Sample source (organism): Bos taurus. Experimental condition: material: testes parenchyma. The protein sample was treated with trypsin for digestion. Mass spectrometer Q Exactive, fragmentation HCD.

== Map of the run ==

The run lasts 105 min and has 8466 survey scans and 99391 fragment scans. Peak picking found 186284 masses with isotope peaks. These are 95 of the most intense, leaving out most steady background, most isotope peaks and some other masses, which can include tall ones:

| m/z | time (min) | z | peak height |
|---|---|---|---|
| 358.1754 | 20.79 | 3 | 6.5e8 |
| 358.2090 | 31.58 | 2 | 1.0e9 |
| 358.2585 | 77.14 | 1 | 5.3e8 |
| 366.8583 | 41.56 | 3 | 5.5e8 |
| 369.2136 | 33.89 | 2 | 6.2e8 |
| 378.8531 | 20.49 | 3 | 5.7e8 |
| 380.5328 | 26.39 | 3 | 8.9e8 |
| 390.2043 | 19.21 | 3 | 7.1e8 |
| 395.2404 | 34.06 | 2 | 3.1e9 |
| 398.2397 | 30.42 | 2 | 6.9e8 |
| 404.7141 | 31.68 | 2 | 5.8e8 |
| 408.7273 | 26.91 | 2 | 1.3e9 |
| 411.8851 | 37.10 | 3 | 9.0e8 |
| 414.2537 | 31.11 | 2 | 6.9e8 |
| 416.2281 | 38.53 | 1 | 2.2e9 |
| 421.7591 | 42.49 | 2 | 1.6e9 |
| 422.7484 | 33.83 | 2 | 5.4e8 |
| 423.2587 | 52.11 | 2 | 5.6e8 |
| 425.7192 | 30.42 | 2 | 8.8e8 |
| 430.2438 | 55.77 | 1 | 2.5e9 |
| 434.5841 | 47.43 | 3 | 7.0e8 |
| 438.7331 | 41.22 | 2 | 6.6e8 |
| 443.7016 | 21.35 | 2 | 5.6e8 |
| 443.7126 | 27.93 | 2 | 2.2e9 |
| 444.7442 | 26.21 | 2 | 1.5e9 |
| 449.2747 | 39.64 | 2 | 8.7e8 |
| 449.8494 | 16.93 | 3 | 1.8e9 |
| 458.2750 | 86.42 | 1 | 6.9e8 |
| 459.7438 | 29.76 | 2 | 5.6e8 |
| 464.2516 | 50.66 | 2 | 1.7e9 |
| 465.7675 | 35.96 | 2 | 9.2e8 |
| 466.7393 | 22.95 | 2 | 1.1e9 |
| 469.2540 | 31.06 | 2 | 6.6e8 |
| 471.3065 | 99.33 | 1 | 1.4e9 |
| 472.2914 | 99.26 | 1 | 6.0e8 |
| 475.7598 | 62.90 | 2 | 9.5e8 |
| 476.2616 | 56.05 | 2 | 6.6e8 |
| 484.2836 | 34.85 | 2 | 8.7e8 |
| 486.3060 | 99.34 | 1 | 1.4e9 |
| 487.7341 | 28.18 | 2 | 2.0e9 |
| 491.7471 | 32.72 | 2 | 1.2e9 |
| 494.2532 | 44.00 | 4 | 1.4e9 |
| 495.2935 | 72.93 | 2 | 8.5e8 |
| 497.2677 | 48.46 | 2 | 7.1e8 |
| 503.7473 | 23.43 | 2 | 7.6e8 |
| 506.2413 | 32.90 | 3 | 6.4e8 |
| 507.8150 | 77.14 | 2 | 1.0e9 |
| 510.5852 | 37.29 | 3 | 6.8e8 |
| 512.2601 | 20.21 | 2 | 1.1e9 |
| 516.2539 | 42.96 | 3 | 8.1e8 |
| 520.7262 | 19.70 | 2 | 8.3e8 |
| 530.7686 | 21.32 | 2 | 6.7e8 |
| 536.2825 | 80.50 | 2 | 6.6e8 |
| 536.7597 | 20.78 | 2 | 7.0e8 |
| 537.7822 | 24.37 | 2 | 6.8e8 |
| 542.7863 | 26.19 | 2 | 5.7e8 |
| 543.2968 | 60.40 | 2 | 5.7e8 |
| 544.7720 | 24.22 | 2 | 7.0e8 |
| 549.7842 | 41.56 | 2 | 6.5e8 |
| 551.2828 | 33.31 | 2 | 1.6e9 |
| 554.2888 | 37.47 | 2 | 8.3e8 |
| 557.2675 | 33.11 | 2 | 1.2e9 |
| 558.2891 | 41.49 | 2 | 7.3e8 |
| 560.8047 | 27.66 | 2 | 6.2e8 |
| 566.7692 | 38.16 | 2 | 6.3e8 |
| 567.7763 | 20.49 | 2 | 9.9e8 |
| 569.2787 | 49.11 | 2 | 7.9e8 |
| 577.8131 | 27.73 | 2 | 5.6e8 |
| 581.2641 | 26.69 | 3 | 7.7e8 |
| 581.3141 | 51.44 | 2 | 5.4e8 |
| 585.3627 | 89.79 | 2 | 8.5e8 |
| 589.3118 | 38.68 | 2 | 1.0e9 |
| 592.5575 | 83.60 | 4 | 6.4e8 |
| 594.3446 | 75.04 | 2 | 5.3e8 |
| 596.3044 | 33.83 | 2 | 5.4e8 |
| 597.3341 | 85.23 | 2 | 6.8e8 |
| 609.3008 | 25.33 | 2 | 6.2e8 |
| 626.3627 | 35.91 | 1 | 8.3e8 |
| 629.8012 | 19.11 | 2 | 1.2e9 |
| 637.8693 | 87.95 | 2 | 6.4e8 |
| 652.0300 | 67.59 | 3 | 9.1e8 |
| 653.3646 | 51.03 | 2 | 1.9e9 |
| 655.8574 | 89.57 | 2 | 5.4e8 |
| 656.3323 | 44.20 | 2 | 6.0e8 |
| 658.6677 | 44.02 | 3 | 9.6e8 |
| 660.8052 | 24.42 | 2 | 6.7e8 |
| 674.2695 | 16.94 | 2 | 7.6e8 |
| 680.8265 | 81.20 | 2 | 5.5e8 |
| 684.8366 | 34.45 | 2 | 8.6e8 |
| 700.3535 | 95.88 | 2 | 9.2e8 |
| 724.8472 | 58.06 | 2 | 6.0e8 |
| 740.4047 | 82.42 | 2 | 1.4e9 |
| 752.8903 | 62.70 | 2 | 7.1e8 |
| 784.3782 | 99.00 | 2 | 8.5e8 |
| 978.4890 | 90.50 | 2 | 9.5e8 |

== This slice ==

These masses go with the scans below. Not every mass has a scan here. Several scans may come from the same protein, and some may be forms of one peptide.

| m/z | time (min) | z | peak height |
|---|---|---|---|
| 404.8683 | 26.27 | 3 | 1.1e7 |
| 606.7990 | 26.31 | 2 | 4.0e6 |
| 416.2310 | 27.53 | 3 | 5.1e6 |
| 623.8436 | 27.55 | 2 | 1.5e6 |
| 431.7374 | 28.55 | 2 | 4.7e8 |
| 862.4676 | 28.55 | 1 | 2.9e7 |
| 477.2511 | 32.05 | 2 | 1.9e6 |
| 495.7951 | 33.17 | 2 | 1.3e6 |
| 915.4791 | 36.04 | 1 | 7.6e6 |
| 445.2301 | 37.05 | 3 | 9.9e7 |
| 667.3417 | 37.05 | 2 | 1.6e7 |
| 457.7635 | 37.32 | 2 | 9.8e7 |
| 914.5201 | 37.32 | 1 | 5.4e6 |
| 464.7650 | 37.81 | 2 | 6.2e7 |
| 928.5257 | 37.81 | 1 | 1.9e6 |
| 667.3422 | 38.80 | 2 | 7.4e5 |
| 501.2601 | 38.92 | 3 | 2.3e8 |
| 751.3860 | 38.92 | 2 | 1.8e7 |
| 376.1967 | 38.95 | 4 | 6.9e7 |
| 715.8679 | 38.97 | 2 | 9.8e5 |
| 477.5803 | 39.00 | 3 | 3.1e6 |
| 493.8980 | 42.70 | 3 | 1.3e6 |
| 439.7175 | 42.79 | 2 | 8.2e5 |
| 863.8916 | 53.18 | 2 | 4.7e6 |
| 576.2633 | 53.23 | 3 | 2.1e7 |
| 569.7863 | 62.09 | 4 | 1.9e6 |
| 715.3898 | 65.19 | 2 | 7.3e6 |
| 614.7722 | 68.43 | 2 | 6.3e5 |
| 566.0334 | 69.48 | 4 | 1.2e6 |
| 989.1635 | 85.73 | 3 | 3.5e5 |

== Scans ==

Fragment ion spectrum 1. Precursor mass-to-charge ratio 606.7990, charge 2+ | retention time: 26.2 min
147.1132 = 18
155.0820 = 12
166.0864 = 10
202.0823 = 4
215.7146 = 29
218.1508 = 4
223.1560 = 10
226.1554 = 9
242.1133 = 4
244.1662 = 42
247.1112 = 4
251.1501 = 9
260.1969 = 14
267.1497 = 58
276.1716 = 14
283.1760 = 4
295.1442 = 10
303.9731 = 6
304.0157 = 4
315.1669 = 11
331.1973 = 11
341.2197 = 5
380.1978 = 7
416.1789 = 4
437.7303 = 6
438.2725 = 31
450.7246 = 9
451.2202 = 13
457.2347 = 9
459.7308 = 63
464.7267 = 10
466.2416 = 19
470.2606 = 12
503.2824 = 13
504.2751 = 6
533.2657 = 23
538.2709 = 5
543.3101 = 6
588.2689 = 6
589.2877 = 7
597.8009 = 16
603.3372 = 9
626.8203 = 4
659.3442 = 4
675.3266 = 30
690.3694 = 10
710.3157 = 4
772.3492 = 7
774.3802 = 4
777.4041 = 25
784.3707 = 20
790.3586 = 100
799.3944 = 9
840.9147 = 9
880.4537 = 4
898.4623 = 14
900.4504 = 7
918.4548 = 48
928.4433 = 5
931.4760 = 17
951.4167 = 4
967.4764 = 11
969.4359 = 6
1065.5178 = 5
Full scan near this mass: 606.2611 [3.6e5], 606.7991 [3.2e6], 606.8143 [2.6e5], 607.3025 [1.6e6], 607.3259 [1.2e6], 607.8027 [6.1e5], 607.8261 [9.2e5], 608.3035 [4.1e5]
Match: FFKN[Deamidated]GDTASPK
Est. probability: 99%
Matched peaks:
147.1132,y1
226.1554,y2-H2O
244.1662,y2
267.1497,a2
276.1716,FK internal
295.1442,b2
331.1973,y3
416.1789,KN[Deamidated]GD internal
450.7246,y9-H2O²⁺
451.2202,y9-NH3²⁺
459.7308,y9²⁺
503.2824,y5
533.2657,y10²⁺
538.2709,b4
675.3266,y7
710.3157,b6
772.3492,y8-H2O
790.3586,y8
900.4504,y9-H2O
918.4548,y9
951.4167,b9-H2O
969.4359,b9
1065.5178,y10

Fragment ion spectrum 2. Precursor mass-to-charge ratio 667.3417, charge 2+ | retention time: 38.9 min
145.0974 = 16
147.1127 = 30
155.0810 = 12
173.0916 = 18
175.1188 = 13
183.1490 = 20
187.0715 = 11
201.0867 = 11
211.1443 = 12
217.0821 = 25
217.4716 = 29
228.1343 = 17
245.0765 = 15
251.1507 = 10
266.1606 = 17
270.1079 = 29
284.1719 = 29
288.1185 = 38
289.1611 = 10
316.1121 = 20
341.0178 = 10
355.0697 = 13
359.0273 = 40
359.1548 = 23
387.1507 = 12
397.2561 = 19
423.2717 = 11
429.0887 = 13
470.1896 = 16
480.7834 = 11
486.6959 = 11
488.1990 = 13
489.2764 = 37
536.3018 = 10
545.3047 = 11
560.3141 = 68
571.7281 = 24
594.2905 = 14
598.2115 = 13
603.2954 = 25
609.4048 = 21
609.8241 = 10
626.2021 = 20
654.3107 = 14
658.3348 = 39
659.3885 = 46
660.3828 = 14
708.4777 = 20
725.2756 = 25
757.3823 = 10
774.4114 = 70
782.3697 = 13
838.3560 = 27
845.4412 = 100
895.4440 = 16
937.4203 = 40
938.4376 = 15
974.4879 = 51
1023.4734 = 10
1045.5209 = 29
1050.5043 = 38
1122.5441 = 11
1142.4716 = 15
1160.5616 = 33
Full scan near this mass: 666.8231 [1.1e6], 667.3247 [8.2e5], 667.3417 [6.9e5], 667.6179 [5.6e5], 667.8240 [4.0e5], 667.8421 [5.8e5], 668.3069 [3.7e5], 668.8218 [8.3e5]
Match: DEEDHVLVLHK
Est. probability: 99%
Matched peaks:
147.1127,y1
217.0821,a2
245.0765,b2
266.1606,y2-H2O
284.1719,y2
397.2561,y3
423.2717,y7²⁺
480.7834,y8²⁺
536.3018,y9-H2O²⁺
545.3047,y9²⁺
594.2905,b10²⁺
598.2115,a5
609.4048,y5
609.8241,y10²⁺
626.2021,b5
658.3348,prec-H2O²⁺
708.4777,y6
725.2756,b6
838.3560,b7
937.4203,b8
1050.5043,b9

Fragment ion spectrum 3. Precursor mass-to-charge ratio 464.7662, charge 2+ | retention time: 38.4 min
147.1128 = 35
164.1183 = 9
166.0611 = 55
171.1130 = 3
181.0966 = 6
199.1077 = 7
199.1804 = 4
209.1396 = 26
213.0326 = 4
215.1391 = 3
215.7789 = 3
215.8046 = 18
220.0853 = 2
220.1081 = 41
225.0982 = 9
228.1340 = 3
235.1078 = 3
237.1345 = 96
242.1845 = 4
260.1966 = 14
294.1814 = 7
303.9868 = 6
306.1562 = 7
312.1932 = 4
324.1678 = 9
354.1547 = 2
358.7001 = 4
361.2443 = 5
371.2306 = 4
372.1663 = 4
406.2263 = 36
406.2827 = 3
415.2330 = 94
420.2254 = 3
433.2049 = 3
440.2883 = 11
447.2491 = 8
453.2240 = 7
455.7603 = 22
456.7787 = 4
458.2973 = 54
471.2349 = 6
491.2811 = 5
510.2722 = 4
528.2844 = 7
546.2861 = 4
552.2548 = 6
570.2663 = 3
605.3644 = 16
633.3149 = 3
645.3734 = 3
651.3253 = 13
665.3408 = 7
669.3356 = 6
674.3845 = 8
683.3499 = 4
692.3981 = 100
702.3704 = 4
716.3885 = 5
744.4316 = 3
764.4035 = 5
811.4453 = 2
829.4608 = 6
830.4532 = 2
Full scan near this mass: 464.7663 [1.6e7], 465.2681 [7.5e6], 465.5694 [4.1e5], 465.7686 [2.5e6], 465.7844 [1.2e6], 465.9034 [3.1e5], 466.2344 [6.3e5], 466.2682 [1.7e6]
Match: VHSFPTLK
Est. probability: 99%
Matched peaks:
147.1128,y1
171.1130,PT-CO internal
181.0966,PT-H2O internal
199.1077,PT internal
209.1396,a2
215.1391,TL internal
225.0982,HS internal
235.1078,SF internal
237.1345,b2
242.1845,y2-H2O
260.1966,y2
294.1814,y5-H2O²⁺
306.1562,b3-H2O
312.1932,PTL internal
324.1678,b3
354.1547,HSF-H2O internal
361.2443,y3
372.1663,HSF internal
406.2263,y7-H2O²⁺
415.2330,y7²⁺
433.2049,SFPT internal
440.2883,y4-H2O
453.2240,b4-H2O
455.7603,prec-H2O²⁺
458.2973,y4
471.2349,b4
605.3644,y5
651.3253,b6-H2O
669.3356,b6
674.3845,y6-H2O
692.3981,y6
764.4035,b7-H2O
811.4453,y7-H2O
829.4608,y7

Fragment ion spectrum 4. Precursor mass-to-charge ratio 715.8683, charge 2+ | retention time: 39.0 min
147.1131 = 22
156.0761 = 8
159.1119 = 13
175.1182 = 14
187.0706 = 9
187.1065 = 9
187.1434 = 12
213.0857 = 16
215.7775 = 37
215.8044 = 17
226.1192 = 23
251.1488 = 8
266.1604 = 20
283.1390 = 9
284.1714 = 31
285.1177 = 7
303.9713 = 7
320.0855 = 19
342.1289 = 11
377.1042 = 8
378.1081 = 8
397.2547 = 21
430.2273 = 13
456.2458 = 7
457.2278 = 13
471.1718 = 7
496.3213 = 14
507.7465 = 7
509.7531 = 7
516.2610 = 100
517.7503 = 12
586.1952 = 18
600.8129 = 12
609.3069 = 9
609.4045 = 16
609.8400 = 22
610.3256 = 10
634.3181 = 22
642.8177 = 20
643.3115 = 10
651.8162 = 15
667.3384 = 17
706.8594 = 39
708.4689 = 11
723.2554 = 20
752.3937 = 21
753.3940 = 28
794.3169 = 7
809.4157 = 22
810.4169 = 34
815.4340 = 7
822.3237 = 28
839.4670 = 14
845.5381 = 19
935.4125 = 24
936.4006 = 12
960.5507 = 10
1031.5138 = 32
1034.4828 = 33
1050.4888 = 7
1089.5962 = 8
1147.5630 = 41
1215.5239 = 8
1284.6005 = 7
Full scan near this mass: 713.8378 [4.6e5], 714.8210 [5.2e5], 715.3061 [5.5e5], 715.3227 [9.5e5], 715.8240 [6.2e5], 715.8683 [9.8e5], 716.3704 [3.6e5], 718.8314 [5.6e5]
Compared with scan 2, the neutral mass is about 97.05 Da heavier. Recurring here: that scan's y1, y2, y3, y5 and y6. Moved by the same mass: that scan's b2 to 342.1289 (b3 here), b5 to 723.2554 (b6 here), b6 to 822.3237 (b7 here), b7 to 935.4125 (b8 here), b8 to 1034.4828 (b9 here).
Match: PDEEDHVLVLHK
Est. probability: 99%
Matched peaks:
147.1131,y1
213.0857,b2
251.1488,LH internal
266.1604,y2-H2O
284.1714,y2
342.1289,b3
397.2547,y3
471.1718,b4
496.3213,y4
517.7503,b9²⁺
586.1952,b5
600.8129,y10-H2O²⁺
609.4045,y5
642.8177,b11²⁺
667.3384,y11²⁺
706.8594,prec-H2O²⁺
708.4689,y6
723.2554,b6
822.3237,b7
845.5381,y7
935.4125,b8
960.5507,y8
1034.4828,b9
1089.5962,y9
1147.5630,b10
1284.6005,b11

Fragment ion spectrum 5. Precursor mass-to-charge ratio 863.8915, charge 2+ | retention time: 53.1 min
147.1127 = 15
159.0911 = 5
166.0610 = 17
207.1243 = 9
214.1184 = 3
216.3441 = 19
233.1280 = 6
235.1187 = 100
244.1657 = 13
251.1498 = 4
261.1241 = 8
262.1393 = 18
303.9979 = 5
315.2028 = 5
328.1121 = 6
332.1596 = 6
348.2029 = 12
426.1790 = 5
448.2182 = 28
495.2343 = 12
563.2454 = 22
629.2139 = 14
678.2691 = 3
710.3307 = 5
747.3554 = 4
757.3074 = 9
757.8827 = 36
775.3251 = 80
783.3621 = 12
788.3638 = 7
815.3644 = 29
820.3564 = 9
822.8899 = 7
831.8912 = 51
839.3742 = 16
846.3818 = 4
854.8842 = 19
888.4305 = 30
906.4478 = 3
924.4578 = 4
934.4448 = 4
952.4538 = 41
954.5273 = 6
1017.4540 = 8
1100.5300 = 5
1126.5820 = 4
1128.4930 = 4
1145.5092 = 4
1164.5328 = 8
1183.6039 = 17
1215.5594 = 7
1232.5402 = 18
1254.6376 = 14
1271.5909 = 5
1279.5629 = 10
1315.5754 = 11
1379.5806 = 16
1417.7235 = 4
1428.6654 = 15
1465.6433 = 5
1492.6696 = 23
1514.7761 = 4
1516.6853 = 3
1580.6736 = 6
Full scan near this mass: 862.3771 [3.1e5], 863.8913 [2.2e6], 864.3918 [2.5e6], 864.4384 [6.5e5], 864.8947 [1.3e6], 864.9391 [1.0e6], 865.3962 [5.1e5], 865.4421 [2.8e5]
Match: PHLM[Oxidation]SQELPDDWDK
Est. probability: 99%
Matched peaks:
147.1127,y1
159.0911,imm(W)
207.1243,a2
235.1187,b2
251.1498,HL internal
261.1241,LM[Oxidation] internal
262.1393,y2
328.1121,PDD internal
348.2029,b3
448.2182,y3
495.2343,b4
563.2454,y4
678.2691,y5
710.3307,b6
757.3074,y6-H2O
775.3251,y6
783.3621,y13-CH4SO²⁺
815.3644,y13²⁺
831.8912,prec-CH4SO²⁺
839.3742,b7
854.8842,prec-H2O²⁺
924.4578,a8
934.4448,b8-H2O
952.4538,b8
1017.4540,y8
1100.5300,b10-CH4SO
1128.4930,y9-NH3
1145.5092,y9
1164.5328,b10
1215.5594,b11-CH4SO
1232.5402,y10
1279.5629,b11
1315.5754,y11-CH4SO
1379.5806,y11
1428.6654,y12-CH4SO
1465.6433,b12
1492.6696,y12
1580.6736,b13

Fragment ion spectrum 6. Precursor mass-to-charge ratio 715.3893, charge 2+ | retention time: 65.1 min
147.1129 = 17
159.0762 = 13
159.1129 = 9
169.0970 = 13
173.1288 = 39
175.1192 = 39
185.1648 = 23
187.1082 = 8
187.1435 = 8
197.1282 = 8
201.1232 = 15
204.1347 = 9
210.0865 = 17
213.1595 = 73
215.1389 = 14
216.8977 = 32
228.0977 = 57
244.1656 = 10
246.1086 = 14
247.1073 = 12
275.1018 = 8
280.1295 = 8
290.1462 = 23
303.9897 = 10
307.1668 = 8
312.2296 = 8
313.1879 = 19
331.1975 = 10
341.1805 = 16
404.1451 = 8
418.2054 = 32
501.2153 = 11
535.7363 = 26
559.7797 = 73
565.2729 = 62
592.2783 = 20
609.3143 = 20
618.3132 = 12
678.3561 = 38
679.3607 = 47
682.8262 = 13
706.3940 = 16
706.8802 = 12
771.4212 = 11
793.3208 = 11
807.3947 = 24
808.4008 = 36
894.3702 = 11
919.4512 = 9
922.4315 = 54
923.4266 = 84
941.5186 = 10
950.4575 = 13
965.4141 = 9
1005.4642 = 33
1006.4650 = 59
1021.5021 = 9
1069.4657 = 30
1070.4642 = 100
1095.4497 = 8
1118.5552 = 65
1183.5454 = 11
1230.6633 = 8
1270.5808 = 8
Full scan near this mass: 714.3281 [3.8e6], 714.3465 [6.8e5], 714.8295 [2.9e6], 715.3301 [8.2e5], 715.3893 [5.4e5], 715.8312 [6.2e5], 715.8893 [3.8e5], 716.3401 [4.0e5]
Match: LVVPASQ[Deamidated]C[Carbamidomethyl]GSLIGK
Est. probability: 75%
Next best: none of these - 25%
Matched peaks:
147.1129,y1
185.1648,a2
187.1082,y2-NH3
204.1347,y2
213.1595,b2
312.2296,b3
559.7797,y11²⁺
609.3143,y12²⁺
679.3607,b7-NH3
706.3940,prec-H2O²⁺
706.8802,prec-NH3²⁺
950.4575,y9
1021.5021,y10
1118.5552,y11

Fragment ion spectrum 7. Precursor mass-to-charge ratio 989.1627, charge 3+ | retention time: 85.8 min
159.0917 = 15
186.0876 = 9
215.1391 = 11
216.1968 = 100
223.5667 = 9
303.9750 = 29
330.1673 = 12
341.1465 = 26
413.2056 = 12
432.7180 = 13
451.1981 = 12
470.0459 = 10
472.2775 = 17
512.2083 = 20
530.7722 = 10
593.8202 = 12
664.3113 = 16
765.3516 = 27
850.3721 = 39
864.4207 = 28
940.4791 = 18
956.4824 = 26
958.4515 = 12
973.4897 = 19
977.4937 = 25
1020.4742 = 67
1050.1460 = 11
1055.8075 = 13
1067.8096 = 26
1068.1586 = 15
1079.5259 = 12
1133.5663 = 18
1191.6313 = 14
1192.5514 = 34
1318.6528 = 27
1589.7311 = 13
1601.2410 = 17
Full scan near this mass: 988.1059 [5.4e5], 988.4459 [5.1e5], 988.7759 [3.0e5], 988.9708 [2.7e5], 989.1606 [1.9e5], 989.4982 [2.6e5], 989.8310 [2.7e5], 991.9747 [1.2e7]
Match: SHGTEPGVVLTLGQGDVGQLGLGENVM[Oxidation]ER
Est. probability: 90%
Matched peaks:
186.0876,GQ internal
215.1391,LT internal
432.7180,b9²⁺
451.1981,y3
512.2083,b5
530.7722,b11-H2O²⁺
664.3113,y5
765.3516,b8
850.3721,y7
864.4207,b9
956.4824,y9-CH4SO
973.4897,b20²⁺
977.4937,b10
1020.4742,y9
1133.5663,y10
1191.6313,b12
1318.6528,y12
1589.7311,y15

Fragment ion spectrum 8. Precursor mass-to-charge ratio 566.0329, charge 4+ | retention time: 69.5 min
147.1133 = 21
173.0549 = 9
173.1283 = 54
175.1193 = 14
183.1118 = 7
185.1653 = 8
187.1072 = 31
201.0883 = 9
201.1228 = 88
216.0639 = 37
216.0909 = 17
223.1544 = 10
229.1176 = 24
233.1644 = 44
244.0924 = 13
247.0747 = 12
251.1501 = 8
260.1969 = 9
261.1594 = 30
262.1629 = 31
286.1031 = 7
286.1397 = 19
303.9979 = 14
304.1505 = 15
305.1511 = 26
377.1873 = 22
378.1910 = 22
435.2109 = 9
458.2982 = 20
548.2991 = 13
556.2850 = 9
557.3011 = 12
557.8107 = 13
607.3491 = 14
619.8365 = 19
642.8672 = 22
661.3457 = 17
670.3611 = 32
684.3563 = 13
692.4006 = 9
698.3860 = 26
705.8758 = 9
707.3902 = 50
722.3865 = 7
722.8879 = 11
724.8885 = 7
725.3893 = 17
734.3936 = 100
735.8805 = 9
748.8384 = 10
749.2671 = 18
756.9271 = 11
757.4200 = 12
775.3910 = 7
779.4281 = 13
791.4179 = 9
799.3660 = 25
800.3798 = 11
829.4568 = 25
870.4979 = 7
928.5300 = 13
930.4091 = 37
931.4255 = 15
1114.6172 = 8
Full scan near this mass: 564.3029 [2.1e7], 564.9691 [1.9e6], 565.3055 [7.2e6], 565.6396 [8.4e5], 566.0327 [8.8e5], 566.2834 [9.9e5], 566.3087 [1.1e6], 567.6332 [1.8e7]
Compared with scan 3, this peptide measures about 1332.58 Da heavier. The peaks in common include that scan's y1, y2, y4, y6 and y7.
Match: MDSTANEVEAVK[Carboxymethyl]VHSFPTLK
Est. probability: 75%
Next best: none of these - 25%
Matched peaks:
147.1133,y1
247.0747,b2
260.1969,y2
458.2982,y4
557.8107,y9²⁺
607.3491,y10²⁺
642.8672,y11²⁺
692.4006,y6
698.3860,y12-H2O²⁺
707.3902,y12²⁺
749.2671,b7
756.9271,y13²⁺
829.4568,y7
928.5300,y8
1114.6172,y9

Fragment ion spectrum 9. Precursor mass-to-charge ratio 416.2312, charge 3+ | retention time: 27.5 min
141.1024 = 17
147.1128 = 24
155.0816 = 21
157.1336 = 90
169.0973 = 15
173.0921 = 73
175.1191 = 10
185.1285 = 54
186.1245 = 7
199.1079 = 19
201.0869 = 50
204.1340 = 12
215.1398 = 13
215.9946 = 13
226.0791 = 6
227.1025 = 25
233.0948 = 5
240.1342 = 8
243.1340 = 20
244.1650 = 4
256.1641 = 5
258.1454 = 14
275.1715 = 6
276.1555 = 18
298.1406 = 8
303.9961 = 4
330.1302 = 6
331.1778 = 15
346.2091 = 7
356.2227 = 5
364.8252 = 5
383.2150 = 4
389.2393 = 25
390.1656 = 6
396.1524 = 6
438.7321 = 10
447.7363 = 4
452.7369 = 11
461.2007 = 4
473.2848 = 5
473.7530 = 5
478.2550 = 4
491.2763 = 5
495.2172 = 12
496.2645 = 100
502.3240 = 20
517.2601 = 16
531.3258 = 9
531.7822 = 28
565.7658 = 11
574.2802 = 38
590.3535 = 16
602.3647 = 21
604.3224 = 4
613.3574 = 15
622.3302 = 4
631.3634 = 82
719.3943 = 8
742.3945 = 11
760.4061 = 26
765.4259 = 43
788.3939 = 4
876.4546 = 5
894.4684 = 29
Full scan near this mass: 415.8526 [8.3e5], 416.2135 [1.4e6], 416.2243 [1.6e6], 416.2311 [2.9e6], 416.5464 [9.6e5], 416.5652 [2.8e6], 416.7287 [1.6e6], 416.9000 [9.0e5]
Match: ALAPEYAK[Carbamidomethyl]AAGK
Est. probability: 90%
Matched peaks:
141.1024,AP-CO internal
147.1128,y1
157.1336,a2
169.0973,AP internal
185.1285,b2
186.1245,y2-H2O
199.1079,PE-CO internal
204.1340,y2
227.1025,PE internal
256.1641,b3
258.1454,y3-NH3
275.1715,y3
298.1406,APE internal
331.1778,y9³⁺
346.2091,y4
383.2150,y7²⁺
390.1656,PEY internal
438.7321,y8-H2O²⁺
447.7363,y8²⁺
461.2007,APEY internal
496.2645,y9²⁺
531.3258,y5
531.7822,y10²⁺
602.3647,y6
765.4259,y7
876.4546,y8-H2O
894.4684,y8

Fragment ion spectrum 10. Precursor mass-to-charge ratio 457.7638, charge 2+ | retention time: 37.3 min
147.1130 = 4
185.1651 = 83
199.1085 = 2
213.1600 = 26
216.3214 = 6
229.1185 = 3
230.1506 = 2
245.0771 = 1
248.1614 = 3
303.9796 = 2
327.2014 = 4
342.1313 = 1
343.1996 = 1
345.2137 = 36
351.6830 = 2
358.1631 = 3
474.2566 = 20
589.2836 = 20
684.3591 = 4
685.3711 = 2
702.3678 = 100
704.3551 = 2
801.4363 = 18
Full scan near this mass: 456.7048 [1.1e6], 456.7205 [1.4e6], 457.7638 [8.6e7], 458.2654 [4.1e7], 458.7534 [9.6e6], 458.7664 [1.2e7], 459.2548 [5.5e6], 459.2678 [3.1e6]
Match: LVIDEPTK
Est. probability: 99%
Matched peaks:
147.1130,y1
185.1651,a2
199.1085,PT internal
213.1600,b2
229.1185,y4-NH3²⁺
230.1506,y2-H2O
245.0771,DE internal
248.1614,y2
327.2014,y3-H2O
342.1313,DEP internal
345.2137,y3
358.1631,IDE internal
474.2566,y4
589.2836,y5
684.3591,y6-H2O
702.3678,y6
801.4363,y7

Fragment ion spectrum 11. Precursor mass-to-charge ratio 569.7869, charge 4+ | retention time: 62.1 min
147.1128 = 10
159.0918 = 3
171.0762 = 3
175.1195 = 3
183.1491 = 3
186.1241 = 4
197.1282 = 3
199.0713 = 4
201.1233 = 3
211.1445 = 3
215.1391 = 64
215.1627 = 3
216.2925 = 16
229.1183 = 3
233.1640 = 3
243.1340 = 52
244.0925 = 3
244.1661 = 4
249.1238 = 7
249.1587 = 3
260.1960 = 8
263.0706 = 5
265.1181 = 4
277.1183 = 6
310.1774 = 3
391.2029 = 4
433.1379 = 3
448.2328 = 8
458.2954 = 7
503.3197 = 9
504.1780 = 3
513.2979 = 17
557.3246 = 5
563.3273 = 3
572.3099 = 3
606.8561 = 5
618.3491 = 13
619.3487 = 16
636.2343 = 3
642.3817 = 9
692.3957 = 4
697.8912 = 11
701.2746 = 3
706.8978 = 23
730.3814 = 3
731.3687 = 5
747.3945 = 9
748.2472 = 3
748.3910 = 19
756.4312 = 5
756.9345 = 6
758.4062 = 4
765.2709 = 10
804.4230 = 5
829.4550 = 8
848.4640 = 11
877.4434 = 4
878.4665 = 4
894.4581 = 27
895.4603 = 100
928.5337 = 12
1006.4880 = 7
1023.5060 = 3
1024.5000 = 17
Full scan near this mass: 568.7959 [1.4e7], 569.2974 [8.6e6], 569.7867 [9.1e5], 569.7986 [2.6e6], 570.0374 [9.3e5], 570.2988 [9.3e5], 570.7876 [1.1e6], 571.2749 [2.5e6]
Compared with scan 3, the neutral mass is about 1347.60 Da heavier. Recurring here: scan 3's y1, y2, y4, y6 and y7.
Match: M[Oxidation]DSTANEVEAVK[Carbamidomethyl]VHSFPTLK
Est. probability: 90%
Matched peaks:
147.1128,y1
199.0713,b2-CH4SO
260.1960,y2
263.0706,b2
310.1774,y8³⁺
433.1379,b4-H2O
458.2954,y4
504.1780,b5-H2O
557.3246,y9²⁺
606.8561,y10²⁺
636.2343,b6
642.3817,y11²⁺
692.3957,y6
697.8912,y12-H2O²⁺
701.2746,b7-CH4SO
706.8978,y12²⁺
748.2472,b7-NH3
756.4312,y13²⁺
756.9345,y13²⁺+i
765.2709,b7
829.4550,y7
928.5337,y8

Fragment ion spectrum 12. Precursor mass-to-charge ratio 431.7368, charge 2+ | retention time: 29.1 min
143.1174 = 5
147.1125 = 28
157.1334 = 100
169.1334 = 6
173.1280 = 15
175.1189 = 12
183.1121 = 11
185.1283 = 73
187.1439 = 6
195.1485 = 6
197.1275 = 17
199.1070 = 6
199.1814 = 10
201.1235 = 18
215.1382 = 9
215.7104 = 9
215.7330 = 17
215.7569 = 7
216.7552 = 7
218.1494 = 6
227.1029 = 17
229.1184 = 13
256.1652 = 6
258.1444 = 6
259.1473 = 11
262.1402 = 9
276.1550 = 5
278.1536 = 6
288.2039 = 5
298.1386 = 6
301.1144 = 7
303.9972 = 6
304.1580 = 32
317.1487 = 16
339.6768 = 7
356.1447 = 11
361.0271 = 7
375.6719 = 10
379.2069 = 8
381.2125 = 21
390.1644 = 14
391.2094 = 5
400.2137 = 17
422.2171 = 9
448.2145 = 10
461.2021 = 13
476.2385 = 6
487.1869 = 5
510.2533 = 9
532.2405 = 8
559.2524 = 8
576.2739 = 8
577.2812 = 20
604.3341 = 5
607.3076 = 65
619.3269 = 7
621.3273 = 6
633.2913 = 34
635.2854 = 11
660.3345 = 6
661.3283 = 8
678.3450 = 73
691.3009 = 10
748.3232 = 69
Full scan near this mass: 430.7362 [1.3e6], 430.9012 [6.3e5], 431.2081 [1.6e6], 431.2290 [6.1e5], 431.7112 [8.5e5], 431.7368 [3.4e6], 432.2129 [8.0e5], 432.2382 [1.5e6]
Relative to scan 9, the neutral mass is about 384.21 Da lighter. The peaks in common include that scan's b2, b3 and y1. Shifted by that mass, divided by the ion's charge: that scan's y6 to 218.1494 (y2 here), y7 to 381.2125 (y3 here), y8 to 510.2533 (y4 here), y9²⁺ to 304.1580 (y5²⁺ here), y10²⁺ to 339.6768 (y6²⁺ here).
Match: ALAPEYAK
Est. probability: 99%
Matched peaks:
147.1125,y1
157.1334,a2
185.1283,b2
199.1070,PE-CO internal
201.1235,y2-NH3
218.1494,y2
227.1029,PE internal
256.1652,b3
298.1386,APE internal
304.1580,y5²⁺
339.6768,y6²⁺
381.2125,y3
390.1644,PEY internal
461.2021,APEY internal
510.2533,y4
607.3076,y5
660.3345,y6-H2O
678.3450,y6

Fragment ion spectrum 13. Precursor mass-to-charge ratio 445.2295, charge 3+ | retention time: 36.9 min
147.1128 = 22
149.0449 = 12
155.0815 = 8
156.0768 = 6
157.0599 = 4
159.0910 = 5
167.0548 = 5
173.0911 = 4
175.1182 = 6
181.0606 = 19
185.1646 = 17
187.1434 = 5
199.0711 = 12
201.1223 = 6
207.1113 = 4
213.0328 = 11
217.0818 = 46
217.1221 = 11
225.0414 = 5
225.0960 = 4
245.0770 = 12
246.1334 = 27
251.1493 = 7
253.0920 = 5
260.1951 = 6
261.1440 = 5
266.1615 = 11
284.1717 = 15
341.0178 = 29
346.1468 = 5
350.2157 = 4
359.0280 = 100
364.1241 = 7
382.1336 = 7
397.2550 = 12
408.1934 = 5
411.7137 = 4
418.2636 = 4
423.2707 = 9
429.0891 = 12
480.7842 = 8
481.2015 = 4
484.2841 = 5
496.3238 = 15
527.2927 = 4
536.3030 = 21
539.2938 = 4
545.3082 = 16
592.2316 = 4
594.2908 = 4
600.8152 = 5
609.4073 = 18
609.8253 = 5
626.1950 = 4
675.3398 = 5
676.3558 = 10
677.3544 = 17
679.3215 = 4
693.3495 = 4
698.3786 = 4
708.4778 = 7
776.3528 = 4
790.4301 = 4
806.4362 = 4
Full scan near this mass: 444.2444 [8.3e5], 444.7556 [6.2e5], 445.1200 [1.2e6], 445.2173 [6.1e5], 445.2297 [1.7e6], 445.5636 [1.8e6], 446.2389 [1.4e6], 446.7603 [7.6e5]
Same neutral mass as scan 2, in a different charge state, but 2 min earlier. Recurring here: scan 2's y2, y3, y5, y6, y7²⁺, y8²⁺, y9²⁺ and y10²⁺.
Match: DEEDHVLVLHK
Est. probability: 99%
Matched peaks:
147.1128,y1
217.0818,a2
245.0770,b2
266.1615,y2-H2O
284.1717,y2
350.2157,HVL internal
364.1241,EDH-H2O internal
382.1336,EDH internal
397.2550,y3
423.2707,y7²⁺
480.7842,y8²⁺
481.2015,EDHV internal
496.3238,y4
536.3030,y9-H2O²⁺
545.3082,y9²⁺
594.2908,b10²⁺
609.4073,y5
609.8253,y10²⁺
708.4778,y6

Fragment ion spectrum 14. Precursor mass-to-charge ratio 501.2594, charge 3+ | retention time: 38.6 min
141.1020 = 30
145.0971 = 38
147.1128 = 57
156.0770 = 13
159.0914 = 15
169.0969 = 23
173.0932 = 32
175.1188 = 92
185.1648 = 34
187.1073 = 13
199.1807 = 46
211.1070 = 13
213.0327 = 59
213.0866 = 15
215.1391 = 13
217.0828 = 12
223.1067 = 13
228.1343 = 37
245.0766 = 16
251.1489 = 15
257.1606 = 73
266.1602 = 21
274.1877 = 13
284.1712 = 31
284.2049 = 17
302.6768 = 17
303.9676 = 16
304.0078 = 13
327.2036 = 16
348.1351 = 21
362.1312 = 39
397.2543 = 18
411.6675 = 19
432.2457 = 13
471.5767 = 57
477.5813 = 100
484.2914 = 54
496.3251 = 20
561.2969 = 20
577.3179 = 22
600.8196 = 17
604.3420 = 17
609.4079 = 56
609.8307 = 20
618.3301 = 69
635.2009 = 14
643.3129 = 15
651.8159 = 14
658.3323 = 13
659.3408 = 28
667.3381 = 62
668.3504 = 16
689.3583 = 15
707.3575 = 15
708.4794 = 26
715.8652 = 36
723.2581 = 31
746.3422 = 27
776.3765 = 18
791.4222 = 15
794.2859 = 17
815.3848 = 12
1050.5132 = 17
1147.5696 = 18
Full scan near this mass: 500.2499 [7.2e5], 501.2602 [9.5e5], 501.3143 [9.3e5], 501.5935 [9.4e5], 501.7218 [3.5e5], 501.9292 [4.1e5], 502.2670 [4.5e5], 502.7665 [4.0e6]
Compared with scan 4, this peptide measures about 71.03 Da heavier. Shared peaks include scan 4's y1, y2, y3, y4, y5, y6 and y11²⁺. Moved by the same mass: scan 4's b6 to 794.2859 (b7 here).
Match: APDEEDHVLVLHK
Est. probability: 99%
Matched peaks:
141.1020,a2
147.1128,y1
169.0969,b2
266.1602,y2-H2O
284.1712,y2
397.2543,y3
477.5813,y12³⁺
496.3251,y4
600.8196,y10-H2O²⁺
609.4079,y5
609.8307,y10²⁺
658.3323,y11-H2O²⁺
667.3381,y11²⁺
707.3575,y12-NH3²⁺
708.4794,y6
715.8652,y12²⁺
723.2581,PDEEDH internal
794.2859,b7

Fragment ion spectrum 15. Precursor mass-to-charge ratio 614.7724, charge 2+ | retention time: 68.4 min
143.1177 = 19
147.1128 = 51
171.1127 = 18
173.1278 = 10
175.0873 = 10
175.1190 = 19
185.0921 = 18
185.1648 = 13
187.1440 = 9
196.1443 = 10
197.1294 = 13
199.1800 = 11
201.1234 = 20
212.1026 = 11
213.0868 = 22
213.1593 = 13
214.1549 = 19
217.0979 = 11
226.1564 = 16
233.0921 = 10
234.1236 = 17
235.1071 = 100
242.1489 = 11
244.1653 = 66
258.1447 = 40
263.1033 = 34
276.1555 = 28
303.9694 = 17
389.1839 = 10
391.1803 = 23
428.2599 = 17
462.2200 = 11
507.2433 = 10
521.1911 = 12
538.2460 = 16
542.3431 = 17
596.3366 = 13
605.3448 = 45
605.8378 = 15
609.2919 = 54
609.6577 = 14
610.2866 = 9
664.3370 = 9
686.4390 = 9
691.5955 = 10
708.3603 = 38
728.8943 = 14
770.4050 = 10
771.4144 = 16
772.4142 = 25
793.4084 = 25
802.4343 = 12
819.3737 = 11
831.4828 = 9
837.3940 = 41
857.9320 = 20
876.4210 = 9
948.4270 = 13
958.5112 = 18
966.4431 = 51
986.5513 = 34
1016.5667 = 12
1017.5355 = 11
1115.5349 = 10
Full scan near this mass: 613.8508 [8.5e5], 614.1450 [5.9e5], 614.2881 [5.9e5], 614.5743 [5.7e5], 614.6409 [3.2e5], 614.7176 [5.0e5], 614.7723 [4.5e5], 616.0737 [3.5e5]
Match: N[Deamidated]FEEVAFDEK
Est. probability: 98%
Matched peaks:
147.1128,y1
235.1071,a2
258.1447,y2-H2O
263.1033,b2
276.1555,y2
391.1803,y3
521.1911,b4
538.2460,y4
609.2919,y5
708.3603,y6
819.3737,y7-H2O
837.3940,y7
948.4270,y8-H2O
966.4431,y8

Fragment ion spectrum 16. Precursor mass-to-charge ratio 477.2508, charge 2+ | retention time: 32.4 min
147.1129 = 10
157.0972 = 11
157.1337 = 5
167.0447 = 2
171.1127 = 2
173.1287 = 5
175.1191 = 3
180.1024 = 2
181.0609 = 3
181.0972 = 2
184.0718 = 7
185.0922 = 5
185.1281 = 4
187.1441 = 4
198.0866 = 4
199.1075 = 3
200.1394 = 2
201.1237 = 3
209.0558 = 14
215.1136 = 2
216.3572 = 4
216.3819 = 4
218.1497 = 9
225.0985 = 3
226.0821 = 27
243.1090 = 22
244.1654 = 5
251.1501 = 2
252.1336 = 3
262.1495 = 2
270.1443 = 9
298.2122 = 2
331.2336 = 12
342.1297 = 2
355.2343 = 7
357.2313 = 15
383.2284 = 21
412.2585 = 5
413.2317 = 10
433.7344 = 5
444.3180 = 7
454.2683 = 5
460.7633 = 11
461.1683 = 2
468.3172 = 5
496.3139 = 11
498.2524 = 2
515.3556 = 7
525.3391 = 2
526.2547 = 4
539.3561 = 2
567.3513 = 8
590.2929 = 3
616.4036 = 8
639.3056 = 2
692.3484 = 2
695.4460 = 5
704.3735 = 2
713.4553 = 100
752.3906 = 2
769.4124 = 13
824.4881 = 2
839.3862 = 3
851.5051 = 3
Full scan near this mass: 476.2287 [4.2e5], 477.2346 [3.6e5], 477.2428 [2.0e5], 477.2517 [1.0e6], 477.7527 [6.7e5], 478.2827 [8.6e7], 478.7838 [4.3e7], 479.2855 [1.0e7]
Match: SPPEDALPK
Est. probability: 90%
Matched peaks:
147.1129,y1
157.0972,a2
185.0922,b2
244.1654,y2
433.7344,y8²⁺
769.4124,y7

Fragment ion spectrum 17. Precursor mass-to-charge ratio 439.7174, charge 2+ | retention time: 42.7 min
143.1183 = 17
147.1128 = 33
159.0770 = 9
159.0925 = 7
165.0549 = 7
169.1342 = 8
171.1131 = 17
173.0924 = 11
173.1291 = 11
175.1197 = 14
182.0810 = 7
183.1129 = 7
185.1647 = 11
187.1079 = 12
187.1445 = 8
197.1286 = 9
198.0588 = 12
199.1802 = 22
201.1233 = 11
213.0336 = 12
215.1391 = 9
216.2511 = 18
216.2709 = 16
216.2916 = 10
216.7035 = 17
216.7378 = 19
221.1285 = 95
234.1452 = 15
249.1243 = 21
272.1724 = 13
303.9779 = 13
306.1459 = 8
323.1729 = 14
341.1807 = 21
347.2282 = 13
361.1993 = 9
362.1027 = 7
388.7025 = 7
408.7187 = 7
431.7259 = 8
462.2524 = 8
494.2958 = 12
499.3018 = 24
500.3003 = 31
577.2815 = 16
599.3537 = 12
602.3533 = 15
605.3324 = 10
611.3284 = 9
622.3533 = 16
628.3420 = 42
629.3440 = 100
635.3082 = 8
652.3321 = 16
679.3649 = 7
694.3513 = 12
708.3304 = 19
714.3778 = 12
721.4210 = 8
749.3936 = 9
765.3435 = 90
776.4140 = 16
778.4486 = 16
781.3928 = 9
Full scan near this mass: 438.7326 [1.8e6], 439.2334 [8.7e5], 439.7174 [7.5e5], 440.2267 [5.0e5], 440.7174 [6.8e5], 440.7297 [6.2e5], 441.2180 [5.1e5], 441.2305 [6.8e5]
Match: LGMDDLSK
Est. probability: 99%
Matched peaks:
143.1183,a2
147.1128,y1
171.1131,b2
234.1452,y2
347.2282,y3
362.1027,MDD internal
462.2524,y4
577.2815,y5
708.3304,y6
765.3435,y7
Likely also present: TGVQFTVK [z=2] - b2 159.0770, y4 494.2958, y5 622.3533, y6 721.4210, y7 778.4486

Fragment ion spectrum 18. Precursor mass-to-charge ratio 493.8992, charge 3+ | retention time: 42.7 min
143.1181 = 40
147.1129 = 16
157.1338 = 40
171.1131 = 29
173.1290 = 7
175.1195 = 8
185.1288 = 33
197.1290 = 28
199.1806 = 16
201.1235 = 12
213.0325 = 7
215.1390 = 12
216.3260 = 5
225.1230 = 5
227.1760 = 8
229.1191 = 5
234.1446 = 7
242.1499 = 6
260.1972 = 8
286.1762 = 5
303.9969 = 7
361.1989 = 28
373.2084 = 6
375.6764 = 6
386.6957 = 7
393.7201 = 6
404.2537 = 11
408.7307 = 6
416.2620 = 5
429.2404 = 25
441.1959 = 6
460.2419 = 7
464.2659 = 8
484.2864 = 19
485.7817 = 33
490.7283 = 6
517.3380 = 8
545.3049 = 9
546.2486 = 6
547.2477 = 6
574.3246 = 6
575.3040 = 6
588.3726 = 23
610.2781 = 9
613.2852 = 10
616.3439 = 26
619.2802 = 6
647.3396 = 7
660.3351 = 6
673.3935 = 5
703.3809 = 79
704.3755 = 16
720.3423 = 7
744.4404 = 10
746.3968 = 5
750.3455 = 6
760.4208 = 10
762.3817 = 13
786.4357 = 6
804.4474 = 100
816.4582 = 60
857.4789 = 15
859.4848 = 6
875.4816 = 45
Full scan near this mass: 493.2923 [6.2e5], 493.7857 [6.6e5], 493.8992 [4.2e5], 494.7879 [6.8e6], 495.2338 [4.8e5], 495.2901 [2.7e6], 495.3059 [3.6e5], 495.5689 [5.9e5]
Match: EIEQVMHHDWR
Est. probability: 90%
Matched peaks:
175.1195,y1
215.1390,a2
225.1230,b2-H2O
361.1989,y2
375.6764,y5²⁺
441.1959,y6²⁺
490.7283,y7²⁺
546.2486,y8-NH3²⁺
610.2781,y9-H2O²⁺
613.2852,y4
619.2802,y9²⁺
750.3455,y5
Likely also present: AVLSAEQLR [z=2] - b2 171.1131, y3 416.2620, y4 545.3049, y5 616.3439, y7 816.4582

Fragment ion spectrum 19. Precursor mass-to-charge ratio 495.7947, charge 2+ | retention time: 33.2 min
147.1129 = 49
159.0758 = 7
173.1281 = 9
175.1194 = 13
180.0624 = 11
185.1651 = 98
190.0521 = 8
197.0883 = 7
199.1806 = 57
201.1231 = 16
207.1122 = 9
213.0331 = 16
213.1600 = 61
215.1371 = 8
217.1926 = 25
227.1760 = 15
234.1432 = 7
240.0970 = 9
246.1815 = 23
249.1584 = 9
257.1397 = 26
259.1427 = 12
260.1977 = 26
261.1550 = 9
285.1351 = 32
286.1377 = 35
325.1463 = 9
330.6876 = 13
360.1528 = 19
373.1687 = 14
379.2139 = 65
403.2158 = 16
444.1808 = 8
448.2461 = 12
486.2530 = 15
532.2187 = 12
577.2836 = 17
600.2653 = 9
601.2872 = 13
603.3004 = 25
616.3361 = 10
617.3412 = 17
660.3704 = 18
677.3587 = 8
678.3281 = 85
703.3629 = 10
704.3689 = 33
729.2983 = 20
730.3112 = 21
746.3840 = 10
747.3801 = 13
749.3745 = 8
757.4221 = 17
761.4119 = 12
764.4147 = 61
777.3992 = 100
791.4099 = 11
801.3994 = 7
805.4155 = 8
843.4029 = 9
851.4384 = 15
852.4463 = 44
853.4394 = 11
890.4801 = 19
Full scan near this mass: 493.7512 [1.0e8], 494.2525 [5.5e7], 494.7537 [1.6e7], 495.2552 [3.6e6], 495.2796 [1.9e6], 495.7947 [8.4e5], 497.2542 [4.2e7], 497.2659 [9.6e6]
Match: IISTTTLNK
Est. probability: 35%
Next best: none of these - 65%
Matched peaks:
147.1129,y1
199.1806,a2
227.1760,b2
261.1550,y2
330.6876,y6-NH3²⁺
617.3412,b6
747.3801,y7-NH3
764.4147,y7
Likely also present: VLVTESDVK [z=2] - b2 213.1600, y2 246.1815, y5 577.2836, y6 678.3281, y7 777.3992, y8 890.4801

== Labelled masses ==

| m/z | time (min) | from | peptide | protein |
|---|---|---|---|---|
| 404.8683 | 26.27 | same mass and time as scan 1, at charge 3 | FFKN[Deamidated]GDTASPK | P4HB |
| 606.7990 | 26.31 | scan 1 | FFKN[Deamidated]GDTASPK | P4HB |
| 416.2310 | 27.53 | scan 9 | ALAPEYAK[Carbamidomethyl]AAGK | P4HB |
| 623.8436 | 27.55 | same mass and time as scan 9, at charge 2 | ALAPEYAK[Carbamidomethyl]AAGK | P4HB |
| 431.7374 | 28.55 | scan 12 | ALAPEYAK | P4HB |
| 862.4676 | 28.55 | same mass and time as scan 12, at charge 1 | ALAPEYAK | P4HB |
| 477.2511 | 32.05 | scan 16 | SPPEDALPK | RCC1 |
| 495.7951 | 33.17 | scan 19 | IISTTTLNK (only a guess) | - |
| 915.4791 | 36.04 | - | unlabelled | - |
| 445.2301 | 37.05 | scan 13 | DEEDHVLVLHK | P4HB |
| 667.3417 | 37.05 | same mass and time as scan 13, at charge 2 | DEEDHVLVLHK | P4HB |
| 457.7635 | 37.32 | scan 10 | LVIDEPTK | HDGF |
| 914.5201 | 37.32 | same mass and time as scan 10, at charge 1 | LVIDEPTK | HDGF |
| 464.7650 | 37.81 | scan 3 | VHSFPTLK | P4HB |
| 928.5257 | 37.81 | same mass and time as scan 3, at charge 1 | VHSFPTLK | P4HB |
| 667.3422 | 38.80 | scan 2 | DEEDHVLVLHK | P4HB |
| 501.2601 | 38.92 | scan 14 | APDEEDHVLVLHK | P4HB |
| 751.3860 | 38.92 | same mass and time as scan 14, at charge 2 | APDEEDHVLVLHK | P4HB |
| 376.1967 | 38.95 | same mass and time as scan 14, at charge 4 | APDEEDHVLVLHK | P4HB |
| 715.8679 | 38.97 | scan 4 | PDEEDHVLVLHK | P4HB |
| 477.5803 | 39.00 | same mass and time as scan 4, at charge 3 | PDEEDHVLVLHK | P4HB |
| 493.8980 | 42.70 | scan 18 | EIEQVMHHDWR | MRPS34 |
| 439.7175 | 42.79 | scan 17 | LGMDDLSK | PDS5B |
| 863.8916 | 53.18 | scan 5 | PHLM[Oxidation]SQELPDDWDK | P4HB |
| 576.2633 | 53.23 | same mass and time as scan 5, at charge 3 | PHLM[Oxidation]SQELPDDWDK | P4HB |
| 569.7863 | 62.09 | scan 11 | M[Oxidation]DSTANEVEAVK[Carbamidomethyl]VHSFPTLK | P4HB |
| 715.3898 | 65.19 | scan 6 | LVVPASQ[Deamidated]C[Carbamidomethyl]GSLIGK (uncertain) | PCBP2, if the peptide is right |
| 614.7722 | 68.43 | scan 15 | N[Deamidated]FEEVAFDEK | P4HB |
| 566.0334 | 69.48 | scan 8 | MDSTANEVEAVK[Carboxymethyl]VHSFPTLK (uncertain) | P4HB, if the peptide is right |
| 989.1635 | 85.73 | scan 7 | SHGTEPGVVLTLGQGDVGQLGLGENVM[Oxidation]ER | RCC1 |

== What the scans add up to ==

- Scans 1, 2, 3, 4, 5, 9, 11, 12, 13, 14 and 15: 10 peptides of Protein disulfide-isomerase (P4HB, P05307). These scans cover residues 21-33, 60-71, 106-116, 355-368, 378-387 and 427-446 of its 510 residues. Scan 8 may belong here too.
- Scans 7 and 16: 2 peptides of Regulator of chromosome condensation (RCC1, A0A3Q1LX10). These scans cover residues 11-19 and 65-93 of its 458 residues.